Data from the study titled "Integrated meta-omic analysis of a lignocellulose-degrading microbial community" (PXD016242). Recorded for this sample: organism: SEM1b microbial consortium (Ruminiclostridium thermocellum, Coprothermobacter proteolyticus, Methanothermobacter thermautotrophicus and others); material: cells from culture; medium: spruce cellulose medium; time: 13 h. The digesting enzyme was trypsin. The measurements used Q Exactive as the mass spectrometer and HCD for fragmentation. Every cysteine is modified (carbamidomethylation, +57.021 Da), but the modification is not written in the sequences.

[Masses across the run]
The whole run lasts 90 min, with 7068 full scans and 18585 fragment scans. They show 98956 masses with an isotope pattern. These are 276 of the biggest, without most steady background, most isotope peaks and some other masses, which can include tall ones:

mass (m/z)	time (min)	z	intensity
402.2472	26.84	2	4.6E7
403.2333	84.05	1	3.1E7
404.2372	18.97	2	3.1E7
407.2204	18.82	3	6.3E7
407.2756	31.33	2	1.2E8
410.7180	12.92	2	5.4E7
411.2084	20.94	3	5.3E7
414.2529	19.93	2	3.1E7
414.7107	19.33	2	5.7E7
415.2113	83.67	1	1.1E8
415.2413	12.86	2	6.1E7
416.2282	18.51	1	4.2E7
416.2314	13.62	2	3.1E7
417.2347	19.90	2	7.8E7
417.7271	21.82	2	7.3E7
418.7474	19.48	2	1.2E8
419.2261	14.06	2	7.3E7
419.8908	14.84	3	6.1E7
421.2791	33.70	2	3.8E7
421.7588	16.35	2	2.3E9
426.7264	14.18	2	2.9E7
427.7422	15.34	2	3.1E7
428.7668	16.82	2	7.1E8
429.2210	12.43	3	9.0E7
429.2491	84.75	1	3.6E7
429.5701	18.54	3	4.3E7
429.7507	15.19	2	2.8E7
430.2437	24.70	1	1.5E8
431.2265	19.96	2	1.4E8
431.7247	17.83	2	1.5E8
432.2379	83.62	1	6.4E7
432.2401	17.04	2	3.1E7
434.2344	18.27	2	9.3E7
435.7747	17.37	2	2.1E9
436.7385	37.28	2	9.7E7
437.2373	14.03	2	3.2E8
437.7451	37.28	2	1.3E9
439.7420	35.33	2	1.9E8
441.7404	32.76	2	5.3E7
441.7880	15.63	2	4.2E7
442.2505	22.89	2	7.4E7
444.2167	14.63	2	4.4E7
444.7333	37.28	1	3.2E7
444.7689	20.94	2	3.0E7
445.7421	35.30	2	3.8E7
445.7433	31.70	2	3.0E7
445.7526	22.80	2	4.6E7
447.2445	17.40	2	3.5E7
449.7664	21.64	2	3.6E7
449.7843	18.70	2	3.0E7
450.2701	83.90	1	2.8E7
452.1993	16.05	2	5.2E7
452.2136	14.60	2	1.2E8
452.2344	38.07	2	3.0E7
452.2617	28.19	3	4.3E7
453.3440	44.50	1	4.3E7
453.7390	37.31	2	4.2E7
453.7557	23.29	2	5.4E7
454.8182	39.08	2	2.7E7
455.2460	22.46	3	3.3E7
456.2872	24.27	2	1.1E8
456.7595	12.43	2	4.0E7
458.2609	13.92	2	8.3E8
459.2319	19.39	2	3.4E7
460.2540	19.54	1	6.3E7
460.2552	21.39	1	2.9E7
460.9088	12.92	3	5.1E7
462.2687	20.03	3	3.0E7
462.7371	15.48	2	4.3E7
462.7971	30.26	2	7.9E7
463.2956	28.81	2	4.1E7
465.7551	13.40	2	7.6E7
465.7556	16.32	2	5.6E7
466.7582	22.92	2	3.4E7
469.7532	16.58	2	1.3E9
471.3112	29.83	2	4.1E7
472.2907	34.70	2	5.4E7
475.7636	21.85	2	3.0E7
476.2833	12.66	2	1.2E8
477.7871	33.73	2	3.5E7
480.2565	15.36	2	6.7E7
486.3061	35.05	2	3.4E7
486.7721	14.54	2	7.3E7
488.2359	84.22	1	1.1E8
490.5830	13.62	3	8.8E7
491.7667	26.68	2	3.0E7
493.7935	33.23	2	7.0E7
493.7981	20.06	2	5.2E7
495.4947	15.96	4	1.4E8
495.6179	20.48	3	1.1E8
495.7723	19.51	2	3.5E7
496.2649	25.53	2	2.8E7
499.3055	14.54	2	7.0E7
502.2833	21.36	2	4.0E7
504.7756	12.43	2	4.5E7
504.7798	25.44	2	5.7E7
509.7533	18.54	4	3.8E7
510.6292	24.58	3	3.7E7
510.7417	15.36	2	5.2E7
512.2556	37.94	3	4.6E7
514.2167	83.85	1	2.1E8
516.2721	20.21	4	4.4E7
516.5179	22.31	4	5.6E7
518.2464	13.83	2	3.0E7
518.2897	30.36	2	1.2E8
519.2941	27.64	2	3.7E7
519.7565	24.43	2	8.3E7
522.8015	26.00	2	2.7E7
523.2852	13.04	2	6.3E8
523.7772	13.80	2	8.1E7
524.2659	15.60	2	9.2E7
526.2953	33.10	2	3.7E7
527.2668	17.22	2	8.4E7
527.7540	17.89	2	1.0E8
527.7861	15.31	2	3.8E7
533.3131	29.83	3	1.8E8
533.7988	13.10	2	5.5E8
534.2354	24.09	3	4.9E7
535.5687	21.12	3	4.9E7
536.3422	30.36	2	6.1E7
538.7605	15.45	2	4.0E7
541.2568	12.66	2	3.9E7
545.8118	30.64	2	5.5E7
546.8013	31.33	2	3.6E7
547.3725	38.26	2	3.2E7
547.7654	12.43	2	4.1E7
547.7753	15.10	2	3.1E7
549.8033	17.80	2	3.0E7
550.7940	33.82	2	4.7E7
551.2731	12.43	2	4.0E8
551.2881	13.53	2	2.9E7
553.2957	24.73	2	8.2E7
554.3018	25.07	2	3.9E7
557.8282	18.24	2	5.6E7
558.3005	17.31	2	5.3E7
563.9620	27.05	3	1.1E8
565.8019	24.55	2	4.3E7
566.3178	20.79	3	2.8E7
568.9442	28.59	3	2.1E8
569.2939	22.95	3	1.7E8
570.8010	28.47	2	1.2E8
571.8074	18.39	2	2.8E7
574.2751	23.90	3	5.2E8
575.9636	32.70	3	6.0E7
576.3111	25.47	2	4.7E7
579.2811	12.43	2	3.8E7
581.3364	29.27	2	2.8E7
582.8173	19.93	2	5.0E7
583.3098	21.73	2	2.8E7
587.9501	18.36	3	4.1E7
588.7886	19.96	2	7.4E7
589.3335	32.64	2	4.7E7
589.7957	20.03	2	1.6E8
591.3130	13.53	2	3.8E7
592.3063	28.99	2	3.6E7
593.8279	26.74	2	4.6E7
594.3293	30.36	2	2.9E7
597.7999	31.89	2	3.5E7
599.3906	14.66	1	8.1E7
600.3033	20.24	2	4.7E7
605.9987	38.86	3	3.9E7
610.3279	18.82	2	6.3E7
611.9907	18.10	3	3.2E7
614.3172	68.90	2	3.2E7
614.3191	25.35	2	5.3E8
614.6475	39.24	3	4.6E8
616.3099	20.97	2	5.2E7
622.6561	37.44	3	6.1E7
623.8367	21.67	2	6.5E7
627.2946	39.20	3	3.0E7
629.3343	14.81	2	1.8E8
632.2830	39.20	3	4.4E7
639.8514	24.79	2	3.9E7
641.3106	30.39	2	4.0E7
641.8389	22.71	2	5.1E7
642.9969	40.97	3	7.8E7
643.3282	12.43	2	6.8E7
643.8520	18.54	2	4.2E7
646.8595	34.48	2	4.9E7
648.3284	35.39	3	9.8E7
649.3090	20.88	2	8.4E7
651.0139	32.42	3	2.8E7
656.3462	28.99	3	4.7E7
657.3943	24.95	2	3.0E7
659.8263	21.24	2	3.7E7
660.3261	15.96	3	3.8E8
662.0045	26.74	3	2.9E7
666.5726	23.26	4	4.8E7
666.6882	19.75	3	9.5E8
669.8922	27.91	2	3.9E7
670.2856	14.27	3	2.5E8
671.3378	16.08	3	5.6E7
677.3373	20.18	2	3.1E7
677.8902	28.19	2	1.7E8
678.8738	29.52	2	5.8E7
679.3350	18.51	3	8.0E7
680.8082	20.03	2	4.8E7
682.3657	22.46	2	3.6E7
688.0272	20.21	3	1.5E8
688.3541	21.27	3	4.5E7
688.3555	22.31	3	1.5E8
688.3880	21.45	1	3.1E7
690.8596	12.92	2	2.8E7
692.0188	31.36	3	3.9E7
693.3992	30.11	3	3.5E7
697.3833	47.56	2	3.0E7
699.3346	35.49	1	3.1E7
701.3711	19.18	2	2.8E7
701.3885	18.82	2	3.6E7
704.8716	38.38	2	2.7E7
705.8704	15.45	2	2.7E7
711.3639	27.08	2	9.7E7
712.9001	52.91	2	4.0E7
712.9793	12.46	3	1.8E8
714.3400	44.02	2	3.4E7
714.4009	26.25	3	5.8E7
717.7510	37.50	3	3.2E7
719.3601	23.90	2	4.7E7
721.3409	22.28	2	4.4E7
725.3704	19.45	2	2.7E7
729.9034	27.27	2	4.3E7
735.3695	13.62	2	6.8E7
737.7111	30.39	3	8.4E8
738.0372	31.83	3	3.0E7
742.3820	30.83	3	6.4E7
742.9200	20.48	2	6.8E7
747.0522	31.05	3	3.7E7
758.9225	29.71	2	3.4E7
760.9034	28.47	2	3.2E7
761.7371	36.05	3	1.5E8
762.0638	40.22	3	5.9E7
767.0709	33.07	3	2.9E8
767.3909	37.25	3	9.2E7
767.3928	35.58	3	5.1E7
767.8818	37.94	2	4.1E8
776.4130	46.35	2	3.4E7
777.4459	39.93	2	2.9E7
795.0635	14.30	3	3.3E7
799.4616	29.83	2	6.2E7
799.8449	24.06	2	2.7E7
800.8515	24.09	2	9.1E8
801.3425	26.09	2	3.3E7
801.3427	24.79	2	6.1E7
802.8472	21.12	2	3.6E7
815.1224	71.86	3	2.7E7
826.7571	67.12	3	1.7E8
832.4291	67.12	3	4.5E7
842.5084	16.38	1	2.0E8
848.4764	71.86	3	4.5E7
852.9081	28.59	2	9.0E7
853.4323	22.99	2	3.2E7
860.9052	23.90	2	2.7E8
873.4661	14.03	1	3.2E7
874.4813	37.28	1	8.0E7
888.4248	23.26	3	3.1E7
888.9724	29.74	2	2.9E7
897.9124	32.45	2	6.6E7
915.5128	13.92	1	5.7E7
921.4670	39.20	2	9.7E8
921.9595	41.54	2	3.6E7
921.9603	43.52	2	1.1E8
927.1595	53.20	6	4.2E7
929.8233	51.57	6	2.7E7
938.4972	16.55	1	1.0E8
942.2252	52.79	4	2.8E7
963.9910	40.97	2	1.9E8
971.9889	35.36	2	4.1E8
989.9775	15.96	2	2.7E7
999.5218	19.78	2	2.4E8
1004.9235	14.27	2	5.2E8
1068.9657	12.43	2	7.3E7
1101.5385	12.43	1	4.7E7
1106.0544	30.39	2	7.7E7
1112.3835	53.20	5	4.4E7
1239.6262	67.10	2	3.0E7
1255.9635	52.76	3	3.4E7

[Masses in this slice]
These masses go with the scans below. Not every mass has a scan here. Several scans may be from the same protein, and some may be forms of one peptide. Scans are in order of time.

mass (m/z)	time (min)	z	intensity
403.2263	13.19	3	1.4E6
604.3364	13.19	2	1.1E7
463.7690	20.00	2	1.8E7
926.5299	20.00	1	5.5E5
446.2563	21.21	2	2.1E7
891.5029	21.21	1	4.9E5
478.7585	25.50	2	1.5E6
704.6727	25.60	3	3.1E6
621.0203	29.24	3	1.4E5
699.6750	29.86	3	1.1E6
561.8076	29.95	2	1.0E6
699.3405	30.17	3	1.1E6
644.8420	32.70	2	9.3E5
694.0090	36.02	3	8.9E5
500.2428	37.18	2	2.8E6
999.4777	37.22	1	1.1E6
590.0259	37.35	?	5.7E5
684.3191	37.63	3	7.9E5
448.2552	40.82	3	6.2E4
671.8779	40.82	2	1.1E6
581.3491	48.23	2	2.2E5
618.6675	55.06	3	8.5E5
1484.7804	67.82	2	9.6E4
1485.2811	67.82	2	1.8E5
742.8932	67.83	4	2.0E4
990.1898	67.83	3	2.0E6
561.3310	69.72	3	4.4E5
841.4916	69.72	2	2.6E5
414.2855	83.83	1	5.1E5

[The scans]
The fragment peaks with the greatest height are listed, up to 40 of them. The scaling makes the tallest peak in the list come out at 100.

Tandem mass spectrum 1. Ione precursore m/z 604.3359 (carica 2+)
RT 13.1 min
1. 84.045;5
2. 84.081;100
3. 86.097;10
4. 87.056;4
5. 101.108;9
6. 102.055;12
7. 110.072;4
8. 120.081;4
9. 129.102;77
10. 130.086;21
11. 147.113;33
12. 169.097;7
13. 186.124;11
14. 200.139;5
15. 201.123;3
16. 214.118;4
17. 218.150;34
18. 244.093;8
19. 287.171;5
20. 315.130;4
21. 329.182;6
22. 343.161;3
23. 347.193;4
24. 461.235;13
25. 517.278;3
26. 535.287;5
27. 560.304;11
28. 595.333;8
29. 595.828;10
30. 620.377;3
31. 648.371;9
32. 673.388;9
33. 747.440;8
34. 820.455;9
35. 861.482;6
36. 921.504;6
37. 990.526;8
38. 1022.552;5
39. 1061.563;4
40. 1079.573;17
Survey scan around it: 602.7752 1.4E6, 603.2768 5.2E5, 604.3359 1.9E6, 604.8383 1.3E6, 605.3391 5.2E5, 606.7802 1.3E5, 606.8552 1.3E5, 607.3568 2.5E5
Top candidate: KGTTFIVNEAK
Confidence: firm, 99%
Assignments:
147.113 → y1
218.150 → y2
347.193 → y3
461.235 → y4
560.304 → y5
673.388 → y6
820.455 → y7
921.504 → y8
1022.552 → y9
1079.573 → y10
186.124 → b2
287.171 → b3
535.287 → b5
648.371 → b6
747.440 → b7
861.482 → b8
990.526 → b9
1061.563 → b10
129.102 → y1-H2O
130.086 → y1-NH3
200.139 → y2-H2O
201.123 → y2-NH3
329.182 → y3-H2O
169.097 → b2-NH3
517.278 → b5-H2O
101.108 → a1
620.377 → a6
595.333 → p-H2O²⁺
595.828 → p-NH3²⁺
214.118 → int. VN
244.093 → int. NE
315.130 → int. NEA
343.161 → int. VNE
84.045 → immonium E-H2O
84.081 → immonium K-NH3
86.097 → immonium L/I
87.056 → immonium N
102.055 → immonium E
120.081 → immonium F

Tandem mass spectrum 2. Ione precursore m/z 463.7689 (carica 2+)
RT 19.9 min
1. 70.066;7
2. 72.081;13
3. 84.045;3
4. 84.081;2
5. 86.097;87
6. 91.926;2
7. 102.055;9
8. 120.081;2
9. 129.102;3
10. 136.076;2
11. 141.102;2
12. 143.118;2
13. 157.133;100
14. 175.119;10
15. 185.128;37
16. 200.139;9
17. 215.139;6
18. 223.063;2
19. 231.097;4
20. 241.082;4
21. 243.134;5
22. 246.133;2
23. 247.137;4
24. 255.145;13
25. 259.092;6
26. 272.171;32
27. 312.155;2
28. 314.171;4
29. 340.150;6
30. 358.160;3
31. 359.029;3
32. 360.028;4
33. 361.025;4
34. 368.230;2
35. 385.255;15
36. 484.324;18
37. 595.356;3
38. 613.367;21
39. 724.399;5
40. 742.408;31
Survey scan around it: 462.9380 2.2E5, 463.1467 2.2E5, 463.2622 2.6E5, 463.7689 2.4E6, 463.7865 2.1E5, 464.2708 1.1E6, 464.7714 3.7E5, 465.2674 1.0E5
Top candidate: ALEEVLPR
Confidence: firm, 99%
Assignments:
175.119 → y1
272.171 → y2
385.255 → y3
484.324 → y4
613.367 → y5
742.408 → y6
185.128 → b2
314.171 → b3
255.145 → y2-NH3
368.230 → y3-NH3
595.356 → y5-H2O
724.399 → y6-H2O
157.133 → a2
215.139 → int. LE-CO
231.097 → int. EE-CO
241.082 → int. EE-H2O
243.134 → int. LE
259.092 → int. EE
340.150 → int. EEV-H2O
358.160 → int. EEV
70.066 → immonium P
72.081 → immonium V
84.045 → immonium E-H2O
86.097 → immonium L/I
102.055 → immonium E

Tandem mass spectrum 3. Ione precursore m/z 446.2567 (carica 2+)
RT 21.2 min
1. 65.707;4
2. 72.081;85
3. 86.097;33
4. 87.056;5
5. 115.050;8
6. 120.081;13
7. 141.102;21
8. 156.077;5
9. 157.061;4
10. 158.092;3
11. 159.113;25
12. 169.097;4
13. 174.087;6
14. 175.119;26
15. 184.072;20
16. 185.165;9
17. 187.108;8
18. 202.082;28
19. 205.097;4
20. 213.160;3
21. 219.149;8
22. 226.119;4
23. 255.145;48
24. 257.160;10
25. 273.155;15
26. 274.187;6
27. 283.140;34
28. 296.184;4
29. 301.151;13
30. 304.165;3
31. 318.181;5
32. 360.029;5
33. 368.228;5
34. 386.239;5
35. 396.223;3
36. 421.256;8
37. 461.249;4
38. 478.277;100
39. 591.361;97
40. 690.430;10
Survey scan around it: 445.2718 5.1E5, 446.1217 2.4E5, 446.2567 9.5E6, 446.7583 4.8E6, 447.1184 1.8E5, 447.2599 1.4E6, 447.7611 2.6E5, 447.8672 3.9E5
Top candidate: GGSVIGFVR
Confidence: firm, 99%
Assignments:
175.119 → y1
274.187 → y2
421.256 → y3
478.277 → y4
591.361 → y5
296.184 → y5²⁺
690.430 → y6
115.050 → b2
202.082 → b3
301.151 → b4
158.092 → y1-NH3
257.160 → y2-NH3
461.249 → y4-NH3
184.072 → b3-H2O
283.140 → b4-H2O
396.223 → b5-H2O
87.056 → a2
174.087 → a3
273.155 → a4
159.113 → int. SV-CO
169.097 → int. SV-H2O
185.165 → int. VI-CO
187.108 → int. SV
205.097 → int. GF
213.160 → int. VI
304.165 → int. GFV
318.181 → int. IGF
72.081 → immonium V
86.097 → immonium L/I
120.081 → immonium F

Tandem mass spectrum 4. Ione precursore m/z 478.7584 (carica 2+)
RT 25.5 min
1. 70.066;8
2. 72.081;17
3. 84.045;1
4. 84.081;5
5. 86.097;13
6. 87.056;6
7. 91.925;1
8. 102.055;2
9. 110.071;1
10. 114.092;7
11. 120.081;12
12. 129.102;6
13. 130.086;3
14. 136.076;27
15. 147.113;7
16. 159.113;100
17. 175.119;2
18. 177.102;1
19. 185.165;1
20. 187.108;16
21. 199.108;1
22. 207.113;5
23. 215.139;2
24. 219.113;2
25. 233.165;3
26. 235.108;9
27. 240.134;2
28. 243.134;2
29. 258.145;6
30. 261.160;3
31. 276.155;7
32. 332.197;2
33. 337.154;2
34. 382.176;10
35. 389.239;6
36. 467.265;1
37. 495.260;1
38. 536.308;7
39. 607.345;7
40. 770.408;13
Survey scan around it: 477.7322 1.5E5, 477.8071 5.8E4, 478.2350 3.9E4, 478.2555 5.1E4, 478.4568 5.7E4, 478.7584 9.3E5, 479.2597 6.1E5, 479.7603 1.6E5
Top candidate: SVYAFLEK
Confidence: firm, 99%
Assignments:
147.113 → y1
276.155 → y2
389.239 → y3
536.308 → y4
607.345 → y5
770.408 → y6
187.108 → b2
129.102 → y1-H2O
130.086 → y1-NH3
258.145 → y2-H2O
159.113 → a2
207.113 → int. YA-CO
215.139 → int. LE-CO
219.113 → int. AF
233.165 → int. FL-CO
235.108 → int. YA
243.134 → int. LE
261.160 → int. FL
332.197 → int. AFL
382.176 → int. YAF
495.260 → int. YAFL
72.081 → immonium V
84.045 → immonium E-H2O
84.081 → immonium K-NH3
86.097 → immonium L/I
102.055 → immonium E
120.081 → immonium F
136.076 → immonium Y

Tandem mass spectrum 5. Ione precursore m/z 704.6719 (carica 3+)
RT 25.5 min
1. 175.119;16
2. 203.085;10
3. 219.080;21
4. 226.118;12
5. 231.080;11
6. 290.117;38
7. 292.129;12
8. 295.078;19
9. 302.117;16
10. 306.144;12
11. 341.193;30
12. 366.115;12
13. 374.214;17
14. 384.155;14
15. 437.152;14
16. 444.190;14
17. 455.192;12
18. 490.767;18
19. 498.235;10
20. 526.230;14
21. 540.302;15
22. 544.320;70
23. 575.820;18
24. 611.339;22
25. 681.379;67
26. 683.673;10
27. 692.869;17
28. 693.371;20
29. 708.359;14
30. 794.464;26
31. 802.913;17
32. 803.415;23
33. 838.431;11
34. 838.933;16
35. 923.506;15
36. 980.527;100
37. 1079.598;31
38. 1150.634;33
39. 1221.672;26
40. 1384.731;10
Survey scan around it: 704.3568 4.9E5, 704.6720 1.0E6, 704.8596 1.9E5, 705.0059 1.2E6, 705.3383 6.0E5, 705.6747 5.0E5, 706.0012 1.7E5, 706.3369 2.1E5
Top candidate: AAM[Oxidation]M[Oxidation]AGYYAAVGEIHGLAQR
Confidence: firm, 99%
Assignments:
175.119 → y1
374.214 → y3
544.320 → y5
681.379 → y6
341.193 → y6²⁺
794.464 → y7
923.506 → y8
980.527 → y9
490.767 → y9²⁺
1079.598 → y10
540.302 → y10²⁺
1150.634 → y11
575.820 → y11²⁺
1221.672 → y12
611.339 → y12²⁺
1384.731 → y13
692.869 → y13²⁺
802.913 → y15²⁺
838.431 → y16²⁺
290.117 → b3
437.152 → b4
226.118 → b3-CH4SO
444.190 → b5-CH4SO
219.080 → int. AM[Oxidation]
292.129 → int. AGY
295.078 → int. M[Oxidation]M[Oxidation]
306.144 → int. YAA
366.115 → int. AM[Oxidation]M[Oxidation]
384.155 → int. GYY
455.192 → int. AGYY
693.371 → y13²⁺+i
803.415 → y15²⁺+i
838.933 → y16²⁺+i

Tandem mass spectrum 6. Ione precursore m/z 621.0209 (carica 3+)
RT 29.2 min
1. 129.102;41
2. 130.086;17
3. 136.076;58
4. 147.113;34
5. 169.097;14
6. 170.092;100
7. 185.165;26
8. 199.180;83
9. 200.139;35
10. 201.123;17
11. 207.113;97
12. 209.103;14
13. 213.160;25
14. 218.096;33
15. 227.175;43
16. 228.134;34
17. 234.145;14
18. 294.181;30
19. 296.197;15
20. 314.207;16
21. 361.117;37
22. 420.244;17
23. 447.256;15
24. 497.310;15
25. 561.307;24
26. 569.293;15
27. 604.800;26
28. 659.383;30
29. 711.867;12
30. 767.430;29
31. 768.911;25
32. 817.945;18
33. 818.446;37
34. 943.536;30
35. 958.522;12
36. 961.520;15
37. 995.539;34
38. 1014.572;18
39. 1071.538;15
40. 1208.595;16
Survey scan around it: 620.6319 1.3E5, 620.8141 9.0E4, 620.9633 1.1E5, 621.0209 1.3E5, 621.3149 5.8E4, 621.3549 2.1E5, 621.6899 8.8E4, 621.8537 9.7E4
Top candidate: IIVLTIHEDKEYLFK
Confidence: good, 90%
Assignments:
147.113 → y1
294.181 → y2
1071.538 → y8
1208.595 → y9
604.800 → y9²⁺
711.867 → y11²⁺
817.945 → y13²⁺
227.175 → b2
129.102 → y1-H2O
130.086 → y1-NH3
199.180 → a2
296.197 → int. VLT-H2O
314.207 → int. VLT
136.076 → immonium Y

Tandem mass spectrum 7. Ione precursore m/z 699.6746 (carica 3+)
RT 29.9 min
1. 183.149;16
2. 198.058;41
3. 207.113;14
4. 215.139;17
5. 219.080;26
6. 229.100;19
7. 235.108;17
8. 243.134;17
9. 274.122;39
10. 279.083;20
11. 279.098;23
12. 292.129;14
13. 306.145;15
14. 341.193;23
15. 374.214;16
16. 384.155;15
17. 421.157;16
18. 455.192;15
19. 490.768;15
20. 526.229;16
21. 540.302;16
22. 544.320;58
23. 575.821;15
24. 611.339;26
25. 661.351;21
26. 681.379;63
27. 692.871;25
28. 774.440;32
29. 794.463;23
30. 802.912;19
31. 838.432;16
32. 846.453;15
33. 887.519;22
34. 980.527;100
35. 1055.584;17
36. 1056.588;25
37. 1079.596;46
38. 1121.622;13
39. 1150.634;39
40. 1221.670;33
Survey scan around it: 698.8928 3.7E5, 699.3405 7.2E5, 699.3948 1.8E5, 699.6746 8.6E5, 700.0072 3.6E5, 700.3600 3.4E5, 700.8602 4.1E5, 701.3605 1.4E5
Top candidate: AAMM[Oxidation]AGYYAAVGEIHGLAQR picked at isotope +1
Confidence: good, 95%
Assignments:
374.214 → y3
544.320 → y5
681.379 → y6
341.193 → y6²⁺
794.463 → y7
980.527 → y9
490.768 → y9²⁺
1079.596 → y10
540.302 → y10²⁺
1150.634 → y11
575.821 → y11²⁺
1221.670 → y12
611.339 → y12²⁺
692.871 → y13²⁺
802.912 → y15²⁺
838.432 → y16²⁺
274.122 → b3
421.157 → b4
207.113 → int. YA-CO
215.139 → int. EI-CO
219.080 → int. M[Oxidation]A
235.108 → int. YA
243.134 → int. EI
279.083 → int. MM[Oxidation]
292.129 → int. AGY
306.145 → int. YAA
384.155 → int. GYY
455.192 → int. AGYY

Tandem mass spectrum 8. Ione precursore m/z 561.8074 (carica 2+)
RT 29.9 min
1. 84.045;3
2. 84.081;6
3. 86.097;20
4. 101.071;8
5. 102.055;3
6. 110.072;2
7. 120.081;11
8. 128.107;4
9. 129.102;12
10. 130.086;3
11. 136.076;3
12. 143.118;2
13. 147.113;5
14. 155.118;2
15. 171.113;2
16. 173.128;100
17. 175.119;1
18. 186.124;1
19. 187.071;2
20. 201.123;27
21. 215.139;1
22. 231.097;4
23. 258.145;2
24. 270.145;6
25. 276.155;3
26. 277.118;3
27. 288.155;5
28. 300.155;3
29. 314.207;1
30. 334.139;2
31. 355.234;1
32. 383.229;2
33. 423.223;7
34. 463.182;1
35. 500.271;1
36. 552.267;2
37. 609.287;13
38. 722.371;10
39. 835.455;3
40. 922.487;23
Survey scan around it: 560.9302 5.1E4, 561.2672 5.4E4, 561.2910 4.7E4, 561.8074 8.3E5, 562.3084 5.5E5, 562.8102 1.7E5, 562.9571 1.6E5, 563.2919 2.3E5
Top candidate: TVSLIGEFEK
Confidence: firm, 99%
Assignments:
147.113 → y1
276.155 → y2
423.223 → y3
552.267 → y4
609.287 → y5
722.371 → y6
835.455 → y7
922.487 → y8
201.123 → b2
288.155 → b3
129.102 → y1-H2O
130.086 → y1-NH3
258.145 → y2-H2O
270.145 → b3-H2O
383.229 → b4-H2O
173.128 → a2
143.118 → int. IG-CO
171.113 → int. IG
187.071 → int. GE
277.118 → int. EF
300.155 → int. IGE
314.207 → int. SLI
334.139 → int. GEF
463.182 → int. GEFE
84.045 → immonium E-H2O
84.081 → immonium K-NH3
86.097 → immonium L/I
102.055 → immonium E
120.081 → immonium F

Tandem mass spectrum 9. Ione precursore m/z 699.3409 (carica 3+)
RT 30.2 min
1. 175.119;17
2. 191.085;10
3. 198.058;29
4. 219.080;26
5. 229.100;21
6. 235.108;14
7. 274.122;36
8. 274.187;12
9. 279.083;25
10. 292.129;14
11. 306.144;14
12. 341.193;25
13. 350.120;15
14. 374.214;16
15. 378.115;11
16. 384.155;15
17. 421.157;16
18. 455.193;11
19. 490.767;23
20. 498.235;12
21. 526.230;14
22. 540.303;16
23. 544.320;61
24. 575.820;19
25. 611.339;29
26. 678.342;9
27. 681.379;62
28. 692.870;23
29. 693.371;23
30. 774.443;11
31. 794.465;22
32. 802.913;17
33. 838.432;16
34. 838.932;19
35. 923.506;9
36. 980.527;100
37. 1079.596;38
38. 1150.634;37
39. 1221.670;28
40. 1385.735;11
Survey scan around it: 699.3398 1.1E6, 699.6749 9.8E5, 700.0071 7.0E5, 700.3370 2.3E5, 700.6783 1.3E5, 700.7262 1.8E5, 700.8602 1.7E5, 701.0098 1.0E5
Relative to scan 5, this peptide measures about 15.99 Da lighter. The peaks in common include that scan's y10²⁺, y11, y11²⁺, y12, y12²⁺, y13²⁺, y15²⁺ and y16²⁺. Moved by the same mass: that scan's b3 to 274.122, b4 to 421.157.
Top candidate: AAMM[Oxidation]AGYYAAVGEIHGLAQR
Confidence: good, 95%
Assignments:
175.119 → y1
374.214 → y3
544.320 → y5
681.379 → y6
341.193 → y6²⁺
794.465 → y7
923.506 → y8
980.527 → y9
490.767 → y9²⁺
1079.596 → y10
540.303 → y10²⁺
1150.634 → y11
575.820 → y11²⁺
1221.670 → y12
611.339 → y12²⁺
692.870 → y13²⁺
802.913 → y15²⁺
838.432 → y16²⁺
274.122 → b3
421.157 → b4
191.085 → int. M[Oxidation]A-CO
219.080 → int. M[Oxidation]A
235.108 → int. YA
279.083 → int. MM[Oxidation]
292.129 → int. AGY
306.144 → int. YAA
350.120 → int. AMM[Oxidation]
384.155 → int. GYY
455.193 → int. AGYY
693.371 → y13²⁺+i
838.932 → y16²⁺+i

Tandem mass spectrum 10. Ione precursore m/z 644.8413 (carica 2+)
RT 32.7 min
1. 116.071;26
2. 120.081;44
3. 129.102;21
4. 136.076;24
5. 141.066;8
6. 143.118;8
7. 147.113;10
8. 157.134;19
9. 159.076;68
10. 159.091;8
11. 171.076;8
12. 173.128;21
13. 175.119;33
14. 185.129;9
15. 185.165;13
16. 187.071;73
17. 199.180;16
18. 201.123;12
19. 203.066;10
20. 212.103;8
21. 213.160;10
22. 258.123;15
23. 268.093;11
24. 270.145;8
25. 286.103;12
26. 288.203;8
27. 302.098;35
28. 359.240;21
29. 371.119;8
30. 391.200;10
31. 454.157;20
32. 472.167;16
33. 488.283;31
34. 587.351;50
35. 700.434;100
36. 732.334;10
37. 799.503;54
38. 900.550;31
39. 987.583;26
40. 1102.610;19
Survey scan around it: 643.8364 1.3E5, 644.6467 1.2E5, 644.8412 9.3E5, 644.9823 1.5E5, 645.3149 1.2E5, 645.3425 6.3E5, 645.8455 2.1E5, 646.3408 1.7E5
Top candidate: DADSTVLVEAIR
Confidence: firm, 99%
Assignments:
175.119 → y1
288.203 → y2
359.240 → y3
488.283 → y4
587.351 → y5
700.434 → y6
799.503 → y7
900.550 → y8
987.583 → y9
1102.610 → y10
187.071 → b2
302.098 → b3
371.119 → b4-H2O
472.167 → b5-H2O
159.076 → a2
157.134 → int. AI-CO
173.128 → int. TV-CO
185.129 → int. AI
185.165 → int. VL-CO
201.123 → int. TV
203.066 → int. DS
213.160 → int. VL

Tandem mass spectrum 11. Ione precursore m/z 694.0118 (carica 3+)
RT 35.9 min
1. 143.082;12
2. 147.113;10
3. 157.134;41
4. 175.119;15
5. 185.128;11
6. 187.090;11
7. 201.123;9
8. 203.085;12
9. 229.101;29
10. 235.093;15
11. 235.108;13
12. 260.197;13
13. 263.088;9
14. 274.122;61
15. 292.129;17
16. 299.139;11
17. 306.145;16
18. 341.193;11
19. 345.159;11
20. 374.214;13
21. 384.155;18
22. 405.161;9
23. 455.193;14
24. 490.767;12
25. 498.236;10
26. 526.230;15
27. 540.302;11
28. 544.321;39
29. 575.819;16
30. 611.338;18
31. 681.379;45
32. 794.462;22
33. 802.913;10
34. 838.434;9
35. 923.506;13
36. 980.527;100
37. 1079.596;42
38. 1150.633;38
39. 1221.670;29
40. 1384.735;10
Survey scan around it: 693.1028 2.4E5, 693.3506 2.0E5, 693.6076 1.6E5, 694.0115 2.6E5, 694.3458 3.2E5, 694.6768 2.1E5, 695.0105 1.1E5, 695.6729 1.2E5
Against scan 9, this peptide measures about 15.99 Da lighter. Recurring here: scan 9's y10, y10²⁺, y11, y11²⁺, y12, y12²⁺, y15²⁺ and y16²⁺. Moved by the same mass: scan 9's b4 to 405.161.
Top candidate: AAMMAGYYAAVGEIHGLAQR
Confidence: firm, 99%
Assignments:
175.119 → y1
374.214 → y3
544.321 → y5
681.379 → y6
341.193 → y6²⁺
794.462 → y7
923.506 → y8
980.527 → y9
490.767 → y9²⁺
1079.596 → y10
540.302 → y10²⁺
1150.633 → y11
575.819 → y11²⁺
1221.670 → y12
611.338 → y12²⁺
1384.735 → y13
802.913 → y15²⁺
838.434 → y16²⁺
143.082 → b2
274.122 → b3
405.161 → b4
157.134 → int. LA-CO
185.128 → int. LA
203.085 → int. AM
235.093 → int. MM-CO
235.108 → int. YA
263.088 → int. MM
292.129 → int. AGY
306.145 → int. YAA
384.155 → int. GYY
455.193 → int. AGYY

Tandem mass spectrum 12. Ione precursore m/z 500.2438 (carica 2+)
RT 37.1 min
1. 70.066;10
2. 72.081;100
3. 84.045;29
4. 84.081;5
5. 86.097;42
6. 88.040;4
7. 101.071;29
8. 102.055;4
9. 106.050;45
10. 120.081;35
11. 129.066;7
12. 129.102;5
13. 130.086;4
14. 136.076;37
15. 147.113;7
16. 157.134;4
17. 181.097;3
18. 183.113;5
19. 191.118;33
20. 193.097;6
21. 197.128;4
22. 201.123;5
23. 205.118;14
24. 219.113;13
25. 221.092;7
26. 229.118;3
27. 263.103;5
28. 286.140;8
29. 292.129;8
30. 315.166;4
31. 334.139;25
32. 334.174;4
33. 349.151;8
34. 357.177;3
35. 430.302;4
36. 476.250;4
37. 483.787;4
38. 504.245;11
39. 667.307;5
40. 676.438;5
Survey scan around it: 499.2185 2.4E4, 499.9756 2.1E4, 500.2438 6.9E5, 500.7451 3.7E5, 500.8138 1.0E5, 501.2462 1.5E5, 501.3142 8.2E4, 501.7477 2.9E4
Top candidate: AFDLGYQVS
Confidence: firm, 99%
Assignments:
106.050 → y1
205.118 → y2
219.113 → b2
334.139 → b3
504.245 → b5
667.307 → b6
88.040 → y1-H2O
315.166 → y3-H2O
191.118 → a2
476.250 → a5
193.097 → int. GY-CO
201.123 → int. DL-CO
221.092 → int. GY
229.118 → int. DL
263.103 → int. FD
286.140 → int. DLG
292.129 → int. YQ
334.174 → int. LGY
349.151 → int. GYQ
72.081 → immonium V
84.045 → immonium Q-NH3
86.097 → immonium L/I
101.071 → immonium Q
120.081 → immonium F
136.076 → immonium Y

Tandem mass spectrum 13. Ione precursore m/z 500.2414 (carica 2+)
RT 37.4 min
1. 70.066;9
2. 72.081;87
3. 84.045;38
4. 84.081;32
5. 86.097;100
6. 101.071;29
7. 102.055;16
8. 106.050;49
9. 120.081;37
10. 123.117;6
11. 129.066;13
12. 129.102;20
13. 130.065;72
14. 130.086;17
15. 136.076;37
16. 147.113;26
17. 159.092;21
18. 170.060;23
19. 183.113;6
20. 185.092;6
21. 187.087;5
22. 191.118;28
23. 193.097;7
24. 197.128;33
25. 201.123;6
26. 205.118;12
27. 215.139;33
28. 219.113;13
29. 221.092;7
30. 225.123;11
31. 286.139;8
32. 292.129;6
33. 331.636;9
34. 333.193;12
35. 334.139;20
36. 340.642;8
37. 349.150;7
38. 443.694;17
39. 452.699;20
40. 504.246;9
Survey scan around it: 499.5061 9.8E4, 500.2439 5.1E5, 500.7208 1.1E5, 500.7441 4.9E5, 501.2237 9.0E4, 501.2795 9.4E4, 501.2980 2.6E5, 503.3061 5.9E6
The same precursor as scan 12 and at about the same time. Recurring here: that scan's b2, b3, b5, y1 and y2.
Top candidate: AFDLGYQVS
Confidence: firm, 98%
Assignments:
106.050 → y1
205.118 → y2
219.113 → b2
334.139 → b3
504.246 → b5
191.118 → a2
193.097 → int. GY-CO
221.092 → int. GY
286.139 → int. DLG
292.129 → int. YQ
349.150 → int. GYQ
72.081 → immonium V
84.045 → immonium Q-NH3
86.097 → immonium L/I
101.071 → immonium Q
120.081 → immonium F
136.076 → immonium Y

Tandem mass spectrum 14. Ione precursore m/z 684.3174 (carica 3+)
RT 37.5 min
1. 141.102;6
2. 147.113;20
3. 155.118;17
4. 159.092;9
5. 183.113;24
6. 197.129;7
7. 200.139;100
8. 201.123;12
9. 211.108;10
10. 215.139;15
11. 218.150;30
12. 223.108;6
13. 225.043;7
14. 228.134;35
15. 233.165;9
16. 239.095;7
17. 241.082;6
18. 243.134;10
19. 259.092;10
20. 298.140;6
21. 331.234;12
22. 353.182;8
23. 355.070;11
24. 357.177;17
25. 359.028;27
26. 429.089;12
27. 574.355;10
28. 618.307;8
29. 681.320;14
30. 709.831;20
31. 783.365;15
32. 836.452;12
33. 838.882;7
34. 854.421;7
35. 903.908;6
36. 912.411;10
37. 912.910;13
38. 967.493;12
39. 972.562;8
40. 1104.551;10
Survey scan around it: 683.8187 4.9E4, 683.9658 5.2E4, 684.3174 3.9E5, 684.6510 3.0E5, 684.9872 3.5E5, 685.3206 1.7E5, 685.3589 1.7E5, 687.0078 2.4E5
Top candidate: NLEEFGPCHMFDATALAK
Confidence: firm, 99%
Assignments:
147.113 → y1
218.150 → y2
331.234 → y3
574.355 → y6
836.452 → y8
967.493 → y9
1104.551 → y10
681.320 → y12²⁺
709.831 → y13²⁺
783.365 → y14²⁺
912.411 → y16²⁺
228.134 → b2
357.177 → b3
201.123 → y2-NH3
838.882 → y15-H2O²⁺
211.108 → b2-NH3
200.139 → a2
215.139 → int. LE-CO
241.082 → int. EE-H2O
243.134 → int. LE
259.092 → int. EE
912.910 → y16²⁺+i

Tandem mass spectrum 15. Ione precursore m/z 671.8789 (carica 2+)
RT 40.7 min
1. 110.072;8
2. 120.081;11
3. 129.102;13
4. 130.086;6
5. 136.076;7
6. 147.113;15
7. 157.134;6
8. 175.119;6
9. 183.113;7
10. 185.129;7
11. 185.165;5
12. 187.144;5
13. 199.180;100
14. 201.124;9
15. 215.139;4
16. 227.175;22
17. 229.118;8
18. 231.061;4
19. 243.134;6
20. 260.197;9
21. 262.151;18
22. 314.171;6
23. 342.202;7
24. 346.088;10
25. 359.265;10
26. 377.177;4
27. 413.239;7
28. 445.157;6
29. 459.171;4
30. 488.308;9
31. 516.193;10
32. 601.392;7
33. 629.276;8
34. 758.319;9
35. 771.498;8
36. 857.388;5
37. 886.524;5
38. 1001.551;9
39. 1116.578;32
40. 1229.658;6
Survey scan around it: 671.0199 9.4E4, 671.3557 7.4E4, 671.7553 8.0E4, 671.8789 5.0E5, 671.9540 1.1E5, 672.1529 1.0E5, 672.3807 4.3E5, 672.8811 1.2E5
Top candidate: LLDDDVALEVIK
Confidence: firm, 99%
Assignments:
147.113 → y1
260.197 → y2
359.265 → y3
488.308 → y4
601.392 → y5
771.498 → y7
886.524 → y8
1001.551 → y9
1116.578 → y10
1229.658 → y11
227.175 → b2
342.202 → b3
129.102 → y1-H2O
130.086 → y1-NH3
199.180 → a2
157.134 → int. AL-CO
185.129 → int. AL
201.124 → int. LD-CO
215.139 → int. LE-CO
229.118 → int. LD
231.061 → int. DD
243.134 → int. LE
314.171 → int. ALE
346.088 → int. DDD
413.239 → int. VALE
445.157 → int. DDDV
459.171 → int. LDDD

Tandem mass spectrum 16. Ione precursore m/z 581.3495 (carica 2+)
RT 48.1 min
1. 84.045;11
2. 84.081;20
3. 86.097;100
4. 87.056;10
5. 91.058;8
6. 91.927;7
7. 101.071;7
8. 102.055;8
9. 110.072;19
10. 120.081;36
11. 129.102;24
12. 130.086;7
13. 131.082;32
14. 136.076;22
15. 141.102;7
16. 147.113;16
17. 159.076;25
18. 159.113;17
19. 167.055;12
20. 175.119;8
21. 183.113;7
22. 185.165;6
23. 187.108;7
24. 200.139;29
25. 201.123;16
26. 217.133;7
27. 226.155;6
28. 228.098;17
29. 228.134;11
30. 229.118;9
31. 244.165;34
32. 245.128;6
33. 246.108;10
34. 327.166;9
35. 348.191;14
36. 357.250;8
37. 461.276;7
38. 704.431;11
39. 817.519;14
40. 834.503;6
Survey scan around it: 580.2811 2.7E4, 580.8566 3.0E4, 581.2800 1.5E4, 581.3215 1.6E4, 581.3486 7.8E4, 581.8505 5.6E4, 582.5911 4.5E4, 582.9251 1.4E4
Top candidate: SASVLSFLLPK
Confidence: firm, 99%
Assignments:
147.113 → y1
244.165 → y2
357.250 → y3
704.431 → y6
817.519 → y7
159.076 → b2
246.108 → b3
129.102 → y1-H2O
130.086 → y1-NH3
226.155 → y2-H2O
228.098 → b3-H2O
327.166 → b4-H2O
131.082 → a2
159.113 → int. SV-CO
183.113 → int. LS-H2O
187.108 → int. SV
201.123 → int. LS
348.191 → int. LSF
461.276 → int. LSFL
84.081 → immonium K-NH3
86.097 → immonium L/I
120.081 → immonium F

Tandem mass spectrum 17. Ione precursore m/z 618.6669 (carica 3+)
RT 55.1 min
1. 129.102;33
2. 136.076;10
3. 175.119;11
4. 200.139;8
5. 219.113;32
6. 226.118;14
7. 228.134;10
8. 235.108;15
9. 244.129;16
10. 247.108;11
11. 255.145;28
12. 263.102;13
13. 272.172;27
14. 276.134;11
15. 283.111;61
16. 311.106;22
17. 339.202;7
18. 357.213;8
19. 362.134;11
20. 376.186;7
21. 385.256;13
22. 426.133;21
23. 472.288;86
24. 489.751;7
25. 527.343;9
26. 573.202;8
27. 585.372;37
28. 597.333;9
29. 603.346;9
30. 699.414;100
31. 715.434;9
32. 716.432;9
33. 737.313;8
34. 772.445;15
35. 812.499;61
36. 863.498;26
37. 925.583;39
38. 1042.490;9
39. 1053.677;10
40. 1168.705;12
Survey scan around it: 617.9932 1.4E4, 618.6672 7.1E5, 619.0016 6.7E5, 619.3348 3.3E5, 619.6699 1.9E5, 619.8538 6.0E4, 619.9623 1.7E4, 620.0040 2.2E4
Top candidate: no reliable match

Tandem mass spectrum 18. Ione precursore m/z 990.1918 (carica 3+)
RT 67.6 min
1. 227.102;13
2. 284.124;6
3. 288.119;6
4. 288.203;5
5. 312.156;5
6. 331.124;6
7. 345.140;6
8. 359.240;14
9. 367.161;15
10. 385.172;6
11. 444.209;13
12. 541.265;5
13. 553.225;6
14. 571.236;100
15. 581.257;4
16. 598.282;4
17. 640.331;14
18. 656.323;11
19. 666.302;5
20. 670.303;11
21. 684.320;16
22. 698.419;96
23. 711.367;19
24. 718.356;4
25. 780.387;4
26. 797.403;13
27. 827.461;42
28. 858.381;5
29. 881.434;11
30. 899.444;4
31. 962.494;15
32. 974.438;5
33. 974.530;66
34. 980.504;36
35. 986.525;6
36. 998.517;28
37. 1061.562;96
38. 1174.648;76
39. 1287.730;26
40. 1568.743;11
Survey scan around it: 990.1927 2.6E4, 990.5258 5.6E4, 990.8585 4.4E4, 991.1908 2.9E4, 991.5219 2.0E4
Top candidate: ISENPVASTVPEGTADLLLSFEPLEAIR
Confidence: firm, 99%
Assignments:
288.203 → y2
359.240 → y3
698.419 → y6
827.461 → y7
974.530 → y8
1061.562 → y9
1174.648 → y10
1287.730 → y11
444.209 → b4
541.265 → b5
640.331 → b6
711.367 → b7
899.444 → b9
998.517 → b10
1568.743 → b16
312.156 → b3-H2O
780.387 → b8-H2O
881.434 → b9-H2O
980.504 → b10-H2O
227.102 → int. PE
284.124 → int. PEG
288.119 → int. EGT
331.124 → int. SEN
345.140 → int. GTAD
385.172 → int. PEGT
571.236 → int. PEGTAD

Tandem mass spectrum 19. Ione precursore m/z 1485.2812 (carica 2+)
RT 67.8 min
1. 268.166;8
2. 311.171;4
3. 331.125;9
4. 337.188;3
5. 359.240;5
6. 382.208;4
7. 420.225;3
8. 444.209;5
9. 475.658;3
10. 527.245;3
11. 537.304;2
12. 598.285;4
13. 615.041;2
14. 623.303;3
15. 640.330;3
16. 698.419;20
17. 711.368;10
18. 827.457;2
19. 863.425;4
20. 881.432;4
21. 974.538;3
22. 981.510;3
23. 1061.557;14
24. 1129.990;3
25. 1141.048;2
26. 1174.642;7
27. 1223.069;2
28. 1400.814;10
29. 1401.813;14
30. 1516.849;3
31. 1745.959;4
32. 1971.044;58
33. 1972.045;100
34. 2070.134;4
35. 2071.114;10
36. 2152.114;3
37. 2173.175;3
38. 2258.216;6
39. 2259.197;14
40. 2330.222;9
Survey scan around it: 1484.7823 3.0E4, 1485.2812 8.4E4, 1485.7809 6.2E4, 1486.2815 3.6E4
Top candidate: ISENPVASTVPEGTADLLLSFEPLEAIR picked at isotope +1
Confidence: good, 90%
Assignments:
359.240 → y3
698.419 → y6
827.457 → y7
974.538 → y8
1061.557 → y9
1174.642 → y10
1400.814 → y12
1971.044 → y18
444.209 → b4
640.330 → b6
711.368 → b7
623.303 → b6-NH3
881.432 → b9-H2O
268.166 → int. PVA
311.171 → int. NPV
331.125 → int. SEN
382.208 → int. NPVA
1401.813 → y12+i
1972.045 → y18+i

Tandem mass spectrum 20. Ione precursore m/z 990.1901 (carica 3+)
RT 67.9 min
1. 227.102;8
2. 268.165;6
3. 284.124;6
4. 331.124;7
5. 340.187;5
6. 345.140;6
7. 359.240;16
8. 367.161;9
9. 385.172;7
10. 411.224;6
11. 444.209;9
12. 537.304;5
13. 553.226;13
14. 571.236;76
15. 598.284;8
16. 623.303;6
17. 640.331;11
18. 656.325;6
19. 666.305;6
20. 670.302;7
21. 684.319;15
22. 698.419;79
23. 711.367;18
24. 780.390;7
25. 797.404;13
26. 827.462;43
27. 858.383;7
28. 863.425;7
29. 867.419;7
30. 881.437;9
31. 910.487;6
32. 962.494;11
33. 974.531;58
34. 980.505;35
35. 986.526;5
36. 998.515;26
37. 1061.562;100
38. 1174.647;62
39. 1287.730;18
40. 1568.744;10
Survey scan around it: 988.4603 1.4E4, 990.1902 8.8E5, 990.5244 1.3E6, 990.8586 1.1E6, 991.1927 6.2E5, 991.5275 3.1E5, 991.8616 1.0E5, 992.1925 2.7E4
Same precursor as scan 18 and at about the same time. The peaks in common include that scan's b16, y3, y6, y7, y8, y9, y10 and y11.
Top candidate: ISENPVASTVPEGTADLLLSFEPLEAIR
Confidence: good, 90%
Assignments:
359.240 → y3
698.419 → y6
827.462 → y7
974.531 → y8
1061.562 → y9
1174.647 → y10
1287.730 → y11
444.209 → b4
640.331 → b6
711.367 → b7
998.515 → b10
1568.744 → b16
623.303 → b6-NH3
780.390 → b8-H2O
881.437 → b9-H2O
980.505 → b10-H2O
227.102 → int. PE
268.165 → int. PVA
284.124 → int. PEG
331.124 → int. SEN
340.187 → int. EPL
345.140 → int. GTAD
385.172 → int. PEGT
411.224 → int. PLEA
571.236 → int. PEGTAD

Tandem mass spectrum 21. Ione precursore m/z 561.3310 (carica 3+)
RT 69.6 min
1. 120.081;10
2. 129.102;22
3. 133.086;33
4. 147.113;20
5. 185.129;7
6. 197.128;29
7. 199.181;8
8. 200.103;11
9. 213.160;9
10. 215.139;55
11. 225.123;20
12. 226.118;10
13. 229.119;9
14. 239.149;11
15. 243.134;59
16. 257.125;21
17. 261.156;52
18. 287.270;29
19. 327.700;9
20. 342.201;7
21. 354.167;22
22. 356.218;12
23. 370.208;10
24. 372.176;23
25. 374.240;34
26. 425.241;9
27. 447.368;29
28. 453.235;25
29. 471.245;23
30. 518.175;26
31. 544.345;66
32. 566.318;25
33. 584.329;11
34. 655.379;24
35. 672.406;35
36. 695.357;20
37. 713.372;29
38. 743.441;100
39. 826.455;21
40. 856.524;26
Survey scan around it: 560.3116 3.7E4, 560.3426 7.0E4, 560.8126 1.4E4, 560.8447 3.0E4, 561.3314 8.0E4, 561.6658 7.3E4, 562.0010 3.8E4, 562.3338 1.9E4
Top candidate: ELEVLELIAQGLINK
Confidence: firm, 99%
Assignments:
147.113 → y1
261.156 → y2
374.240 → y3
544.345 → y5
672.406 → y6
743.441 → y7
856.524 → y8
243.134 → b2
372.176 → b3
471.245 → b4
584.329 → b5
713.372 → b6
826.455 → b7
129.102 → y1-H2O
655.379 → y6-NH3
225.123 → b2-H2O
354.167 → b3-H2O
453.235 → b4-H2O
566.318 → b5-H2O
695.357 → b6-H2O
215.139 → a2
185.129 → int. IA
200.103 → int. AQ
213.160 → int. VL
229.119 → int. EV
257.125 → int. AQG
342.201 → int. LEV
356.218 → int. LEL
370.208 → int. IAQG

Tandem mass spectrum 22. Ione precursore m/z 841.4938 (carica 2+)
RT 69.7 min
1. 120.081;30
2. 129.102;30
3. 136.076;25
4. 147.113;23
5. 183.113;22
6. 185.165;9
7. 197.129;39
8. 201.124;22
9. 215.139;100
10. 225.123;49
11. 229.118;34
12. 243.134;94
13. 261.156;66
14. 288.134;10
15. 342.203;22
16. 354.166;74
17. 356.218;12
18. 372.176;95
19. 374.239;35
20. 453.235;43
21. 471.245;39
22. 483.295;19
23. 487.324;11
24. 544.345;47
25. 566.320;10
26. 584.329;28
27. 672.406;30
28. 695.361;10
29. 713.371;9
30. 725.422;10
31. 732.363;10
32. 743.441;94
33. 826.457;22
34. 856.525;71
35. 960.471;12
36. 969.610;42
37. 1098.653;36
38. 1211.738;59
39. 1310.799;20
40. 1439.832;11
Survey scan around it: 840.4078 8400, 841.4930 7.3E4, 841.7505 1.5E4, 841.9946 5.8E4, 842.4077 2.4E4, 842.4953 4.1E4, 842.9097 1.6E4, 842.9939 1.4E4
The same neutral mass as scan 21, at another charge and at about the same time. Recurring here: that scan's b7, y1, y2, y3, y5, y6, y7 and y8.
Top candidate: ELEVLELIAQGLINK
Confidence: firm, 99%
Assignments:
147.113 → y1
261.156 → y2
374.239 → y3
487.324 → y4
544.345 → y5
672.406 → y6
743.441 → y7
856.525 → y8
969.610 → y9
1098.653 → y10
1211.738 → y11
1310.799 → y12
243.134 → b2
372.176 → b3
471.245 → b4
584.329 → b5
713.371 → b6
826.457 → b7
129.102 → y1-H2O
225.123 → b2-H2O
354.166 → b3-H2O
453.235 → b4-H2O
566.320 → b5-H2O
695.361 → b6-H2O
215.139 → a2
201.124 → int. EV-CO
229.118 → int. EV
342.203 → int. LEV
356.218 → int. LEL

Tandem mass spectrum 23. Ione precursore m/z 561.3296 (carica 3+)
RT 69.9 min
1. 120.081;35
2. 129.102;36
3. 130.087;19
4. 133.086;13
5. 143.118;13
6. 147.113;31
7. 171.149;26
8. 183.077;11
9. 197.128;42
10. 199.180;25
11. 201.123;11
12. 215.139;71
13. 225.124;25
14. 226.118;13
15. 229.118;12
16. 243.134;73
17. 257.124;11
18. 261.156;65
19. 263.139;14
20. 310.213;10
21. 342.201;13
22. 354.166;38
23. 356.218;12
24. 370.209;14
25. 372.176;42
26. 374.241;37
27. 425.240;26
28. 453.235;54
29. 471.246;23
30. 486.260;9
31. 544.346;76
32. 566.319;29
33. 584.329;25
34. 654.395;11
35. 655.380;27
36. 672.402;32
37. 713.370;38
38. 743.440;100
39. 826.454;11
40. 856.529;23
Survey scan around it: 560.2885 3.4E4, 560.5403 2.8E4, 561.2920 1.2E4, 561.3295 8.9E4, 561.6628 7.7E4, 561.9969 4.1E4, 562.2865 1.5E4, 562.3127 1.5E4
The same precursor as scan 21 and at about the same time. The peaks in common include that scan's b7, y1, y2, y3, y5, y6, y7 and y8.
Top candidate: ELEVLELIAQGLINK
Confidence: firm, 99%
Assignments:
147.113 → y1
261.156 → y2
374.241 → y3
544.346 → y5
672.402 → y6
743.440 → y7
856.529 → y8
243.134 → b2
372.176 → b3
471.246 → b4
584.329 → b5
713.370 → b6
826.454 → b7
129.102 → y1-H2O
130.087 → y1-NH3
655.380 → y6-NH3
225.124 → b2-H2O
354.166 → b3-H2O
453.235 → b4-H2O
566.319 → b5-H2O
215.139 → a2
201.123 → int. EV-CO
229.118 → int. EV
257.124 → int. AQG
342.201 → int. LEV
356.218 → int. LEL
370.209 → int. IAQG

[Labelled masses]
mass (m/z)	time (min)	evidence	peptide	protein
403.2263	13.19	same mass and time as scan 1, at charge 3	KGTTFIVNEAK	Indolepyruvate oxidoreductase subunit IorB (IOR)(Indolepyruvate ferredoxin oxidoreductase subunit beta) (B5Y9N3)
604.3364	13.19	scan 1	KGTTFIVNEAK	Indolepyruvate oxidoreductase subunit IorB (IOR)(Indolepyruvate ferredoxin oxidoreductase subunit beta) (B5Y9N3)
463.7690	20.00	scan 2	ALEEVLPR	Indolepyruvate oxidoreductase subunit IorB (IOR)(Indolepyruvate ferredoxin oxidoreductase subunit beta) (B5Y9N3)
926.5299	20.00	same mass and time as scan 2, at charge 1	ALEEVLPR	Indolepyruvate oxidoreductase subunit IorB (IOR)(Indolepyruvate ferredoxin oxidoreductase subunit beta) (B5Y9N3)
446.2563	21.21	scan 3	GGSVIGFVR	Indolepyruvate oxidoreductase subunit IorB (IOR)(Indolepyruvate ferredoxin oxidoreductase subunit beta) (B5Y9N3)
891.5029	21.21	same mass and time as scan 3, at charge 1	GGSVIGFVR	Indolepyruvate oxidoreductase subunit IorB (IOR)(Indolepyruvate ferredoxin oxidoreductase subunit beta) (B5Y9N3)
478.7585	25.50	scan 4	SVYAFLEK	Conserved protein (O27087)
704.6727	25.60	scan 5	AAM[Oxidation]M[Oxidation]AGYYAAVGEIHGLAQR	Indolepyruvate oxidoreductase subunit IorB (IOR)(Indolepyruvate ferredoxin oxidoreductase subunit beta) (B5Y9N3)
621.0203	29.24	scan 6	IIVLTIHEDKEYLFK	Stage 0 sporulation protein A homolog (A3DEX0)
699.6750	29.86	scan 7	AAMM[Oxidation]AGYYAAVGEIHGLAQR picked at isotope +1	Indolepyruvate oxidoreductase subunit IorB (IOR)(Indolepyruvate ferredoxin oxidoreductase subunit beta) (B5Y9N3)
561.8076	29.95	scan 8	TVSLIGEFEK	Conserved protein (O27087)
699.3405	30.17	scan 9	AAMM[Oxidation]AGYYAAVGEIHGLAQR	Indolepyruvate oxidoreductase subunit IorB (IOR)(Indolepyruvate ferredoxin oxidoreductase subunit beta) (B5Y9N3)
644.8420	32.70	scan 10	DADSTVLVEAIR	Stage 0 sporulation protein A homolog (A3DEX0)
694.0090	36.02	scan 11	AAMMAGYYAAVGEIHGLAQR	Indolepyruvate oxidoreductase subunit IorB (IOR)(Indolepyruvate ferredoxin oxidoreductase subunit beta) (B5Y9N3)
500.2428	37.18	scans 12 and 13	AFDLGYQVS	Indolepyruvate oxidoreductase subunit IorB (IOR)(Indolepyruvate ferredoxin oxidoreductase subunit beta) (B5Y9N3)
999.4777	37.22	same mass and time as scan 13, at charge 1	AFDLGYQVS	Indolepyruvate oxidoreductase subunit IorB (IOR)(Indolepyruvate ferredoxin oxidoreductase subunit beta) (B5Y9N3)
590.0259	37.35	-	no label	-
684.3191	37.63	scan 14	NLEEFGPCHMFDATALAK	Indolepyruvate oxidoreductase subunit IorB (IOR)(Indolepyruvate ferredoxin oxidoreductase subunit beta) (B5Y9N3)
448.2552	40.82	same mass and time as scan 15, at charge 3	LLDDDVALEVIK	Conserved protein (O27087)
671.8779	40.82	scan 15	LLDDDVALEVIK	Conserved protein (O27087)
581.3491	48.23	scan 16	SASVLSFLLPK	Indolepyruvate oxidoreductase subunit IorB (IOR)(Indolepyruvate ferredoxin oxidoreductase subunit beta) (B5Y9N3)
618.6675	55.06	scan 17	no label	-
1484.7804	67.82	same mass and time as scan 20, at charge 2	ISENPVASTVPEGTADLLLSFEPLEAIR	Indolepyruvate oxidoreductase subunit IorB (IOR)(Indolepyruvate ferredoxin oxidoreductase subunit beta) (B5Y9N3)
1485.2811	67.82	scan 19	ISENPVASTVPEGTADLLLSFEPLEAIR picked at isotope +1	Indolepyruvate oxidoreductase subunit IorB (IOR)(Indolepyruvate ferredoxin oxidoreductase subunit beta) (B5Y9N3)
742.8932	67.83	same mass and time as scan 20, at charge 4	ISENPVASTVPEGTADLLLSFEPLEAIR	Indolepyruvate oxidoreductase subunit IorB (IOR)(Indolepyruvate ferredoxin oxidoreductase subunit beta) (B5Y9N3)
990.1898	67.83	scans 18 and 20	ISENPVASTVPEGTADLLLSFEPLEAIR	Indolepyruvate oxidoreductase subunit IorB (IOR)(Indolepyruvate ferredoxin oxidoreductase subunit beta) (B5Y9N3)
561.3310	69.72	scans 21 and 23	ELEVLELIAQGLINK	Stage 0 sporulation protein A homolog (A3DEX0)
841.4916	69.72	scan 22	ELEVLELIAQGLINK	Stage 0 sporulation protein A homolog (A3DEX0)
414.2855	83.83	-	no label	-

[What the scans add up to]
- Scans 1, 2, 3, 5, 7, 9, 11, 12, 13, 14, 16, 18, 19 and 20: 8 peptides of Indolepyruvate oxidoreductase subunit IorB (IOR)(Indolepyruvate ferredoxin oxidoreductase subunit beta) (COPRO5265_1172, B5Y9N3, Coprothermobacter proteolyticus). These scans cover residues 28-84, 91-101, 123-140, 156-166, 172-179 and 187-195 of its 195 residues.
- Scans 4, 8 and 15: 3 peptides of Conserved protein (MTH_1006, O27087, Methanothermobacter thermautotrophicus). These scans cover residues 84-95, 139-148 and 167-174 of its 191 residues.
- Scans 6, 10, 21, 22 and 23: 3 peptides of Stage 0 sporulation protein A homolog (Cthe_1267, A3DEX0, Acetivibrio thermocellus). These scans cover residues 80-94, 107-118 and 159-173 of its 216 residues.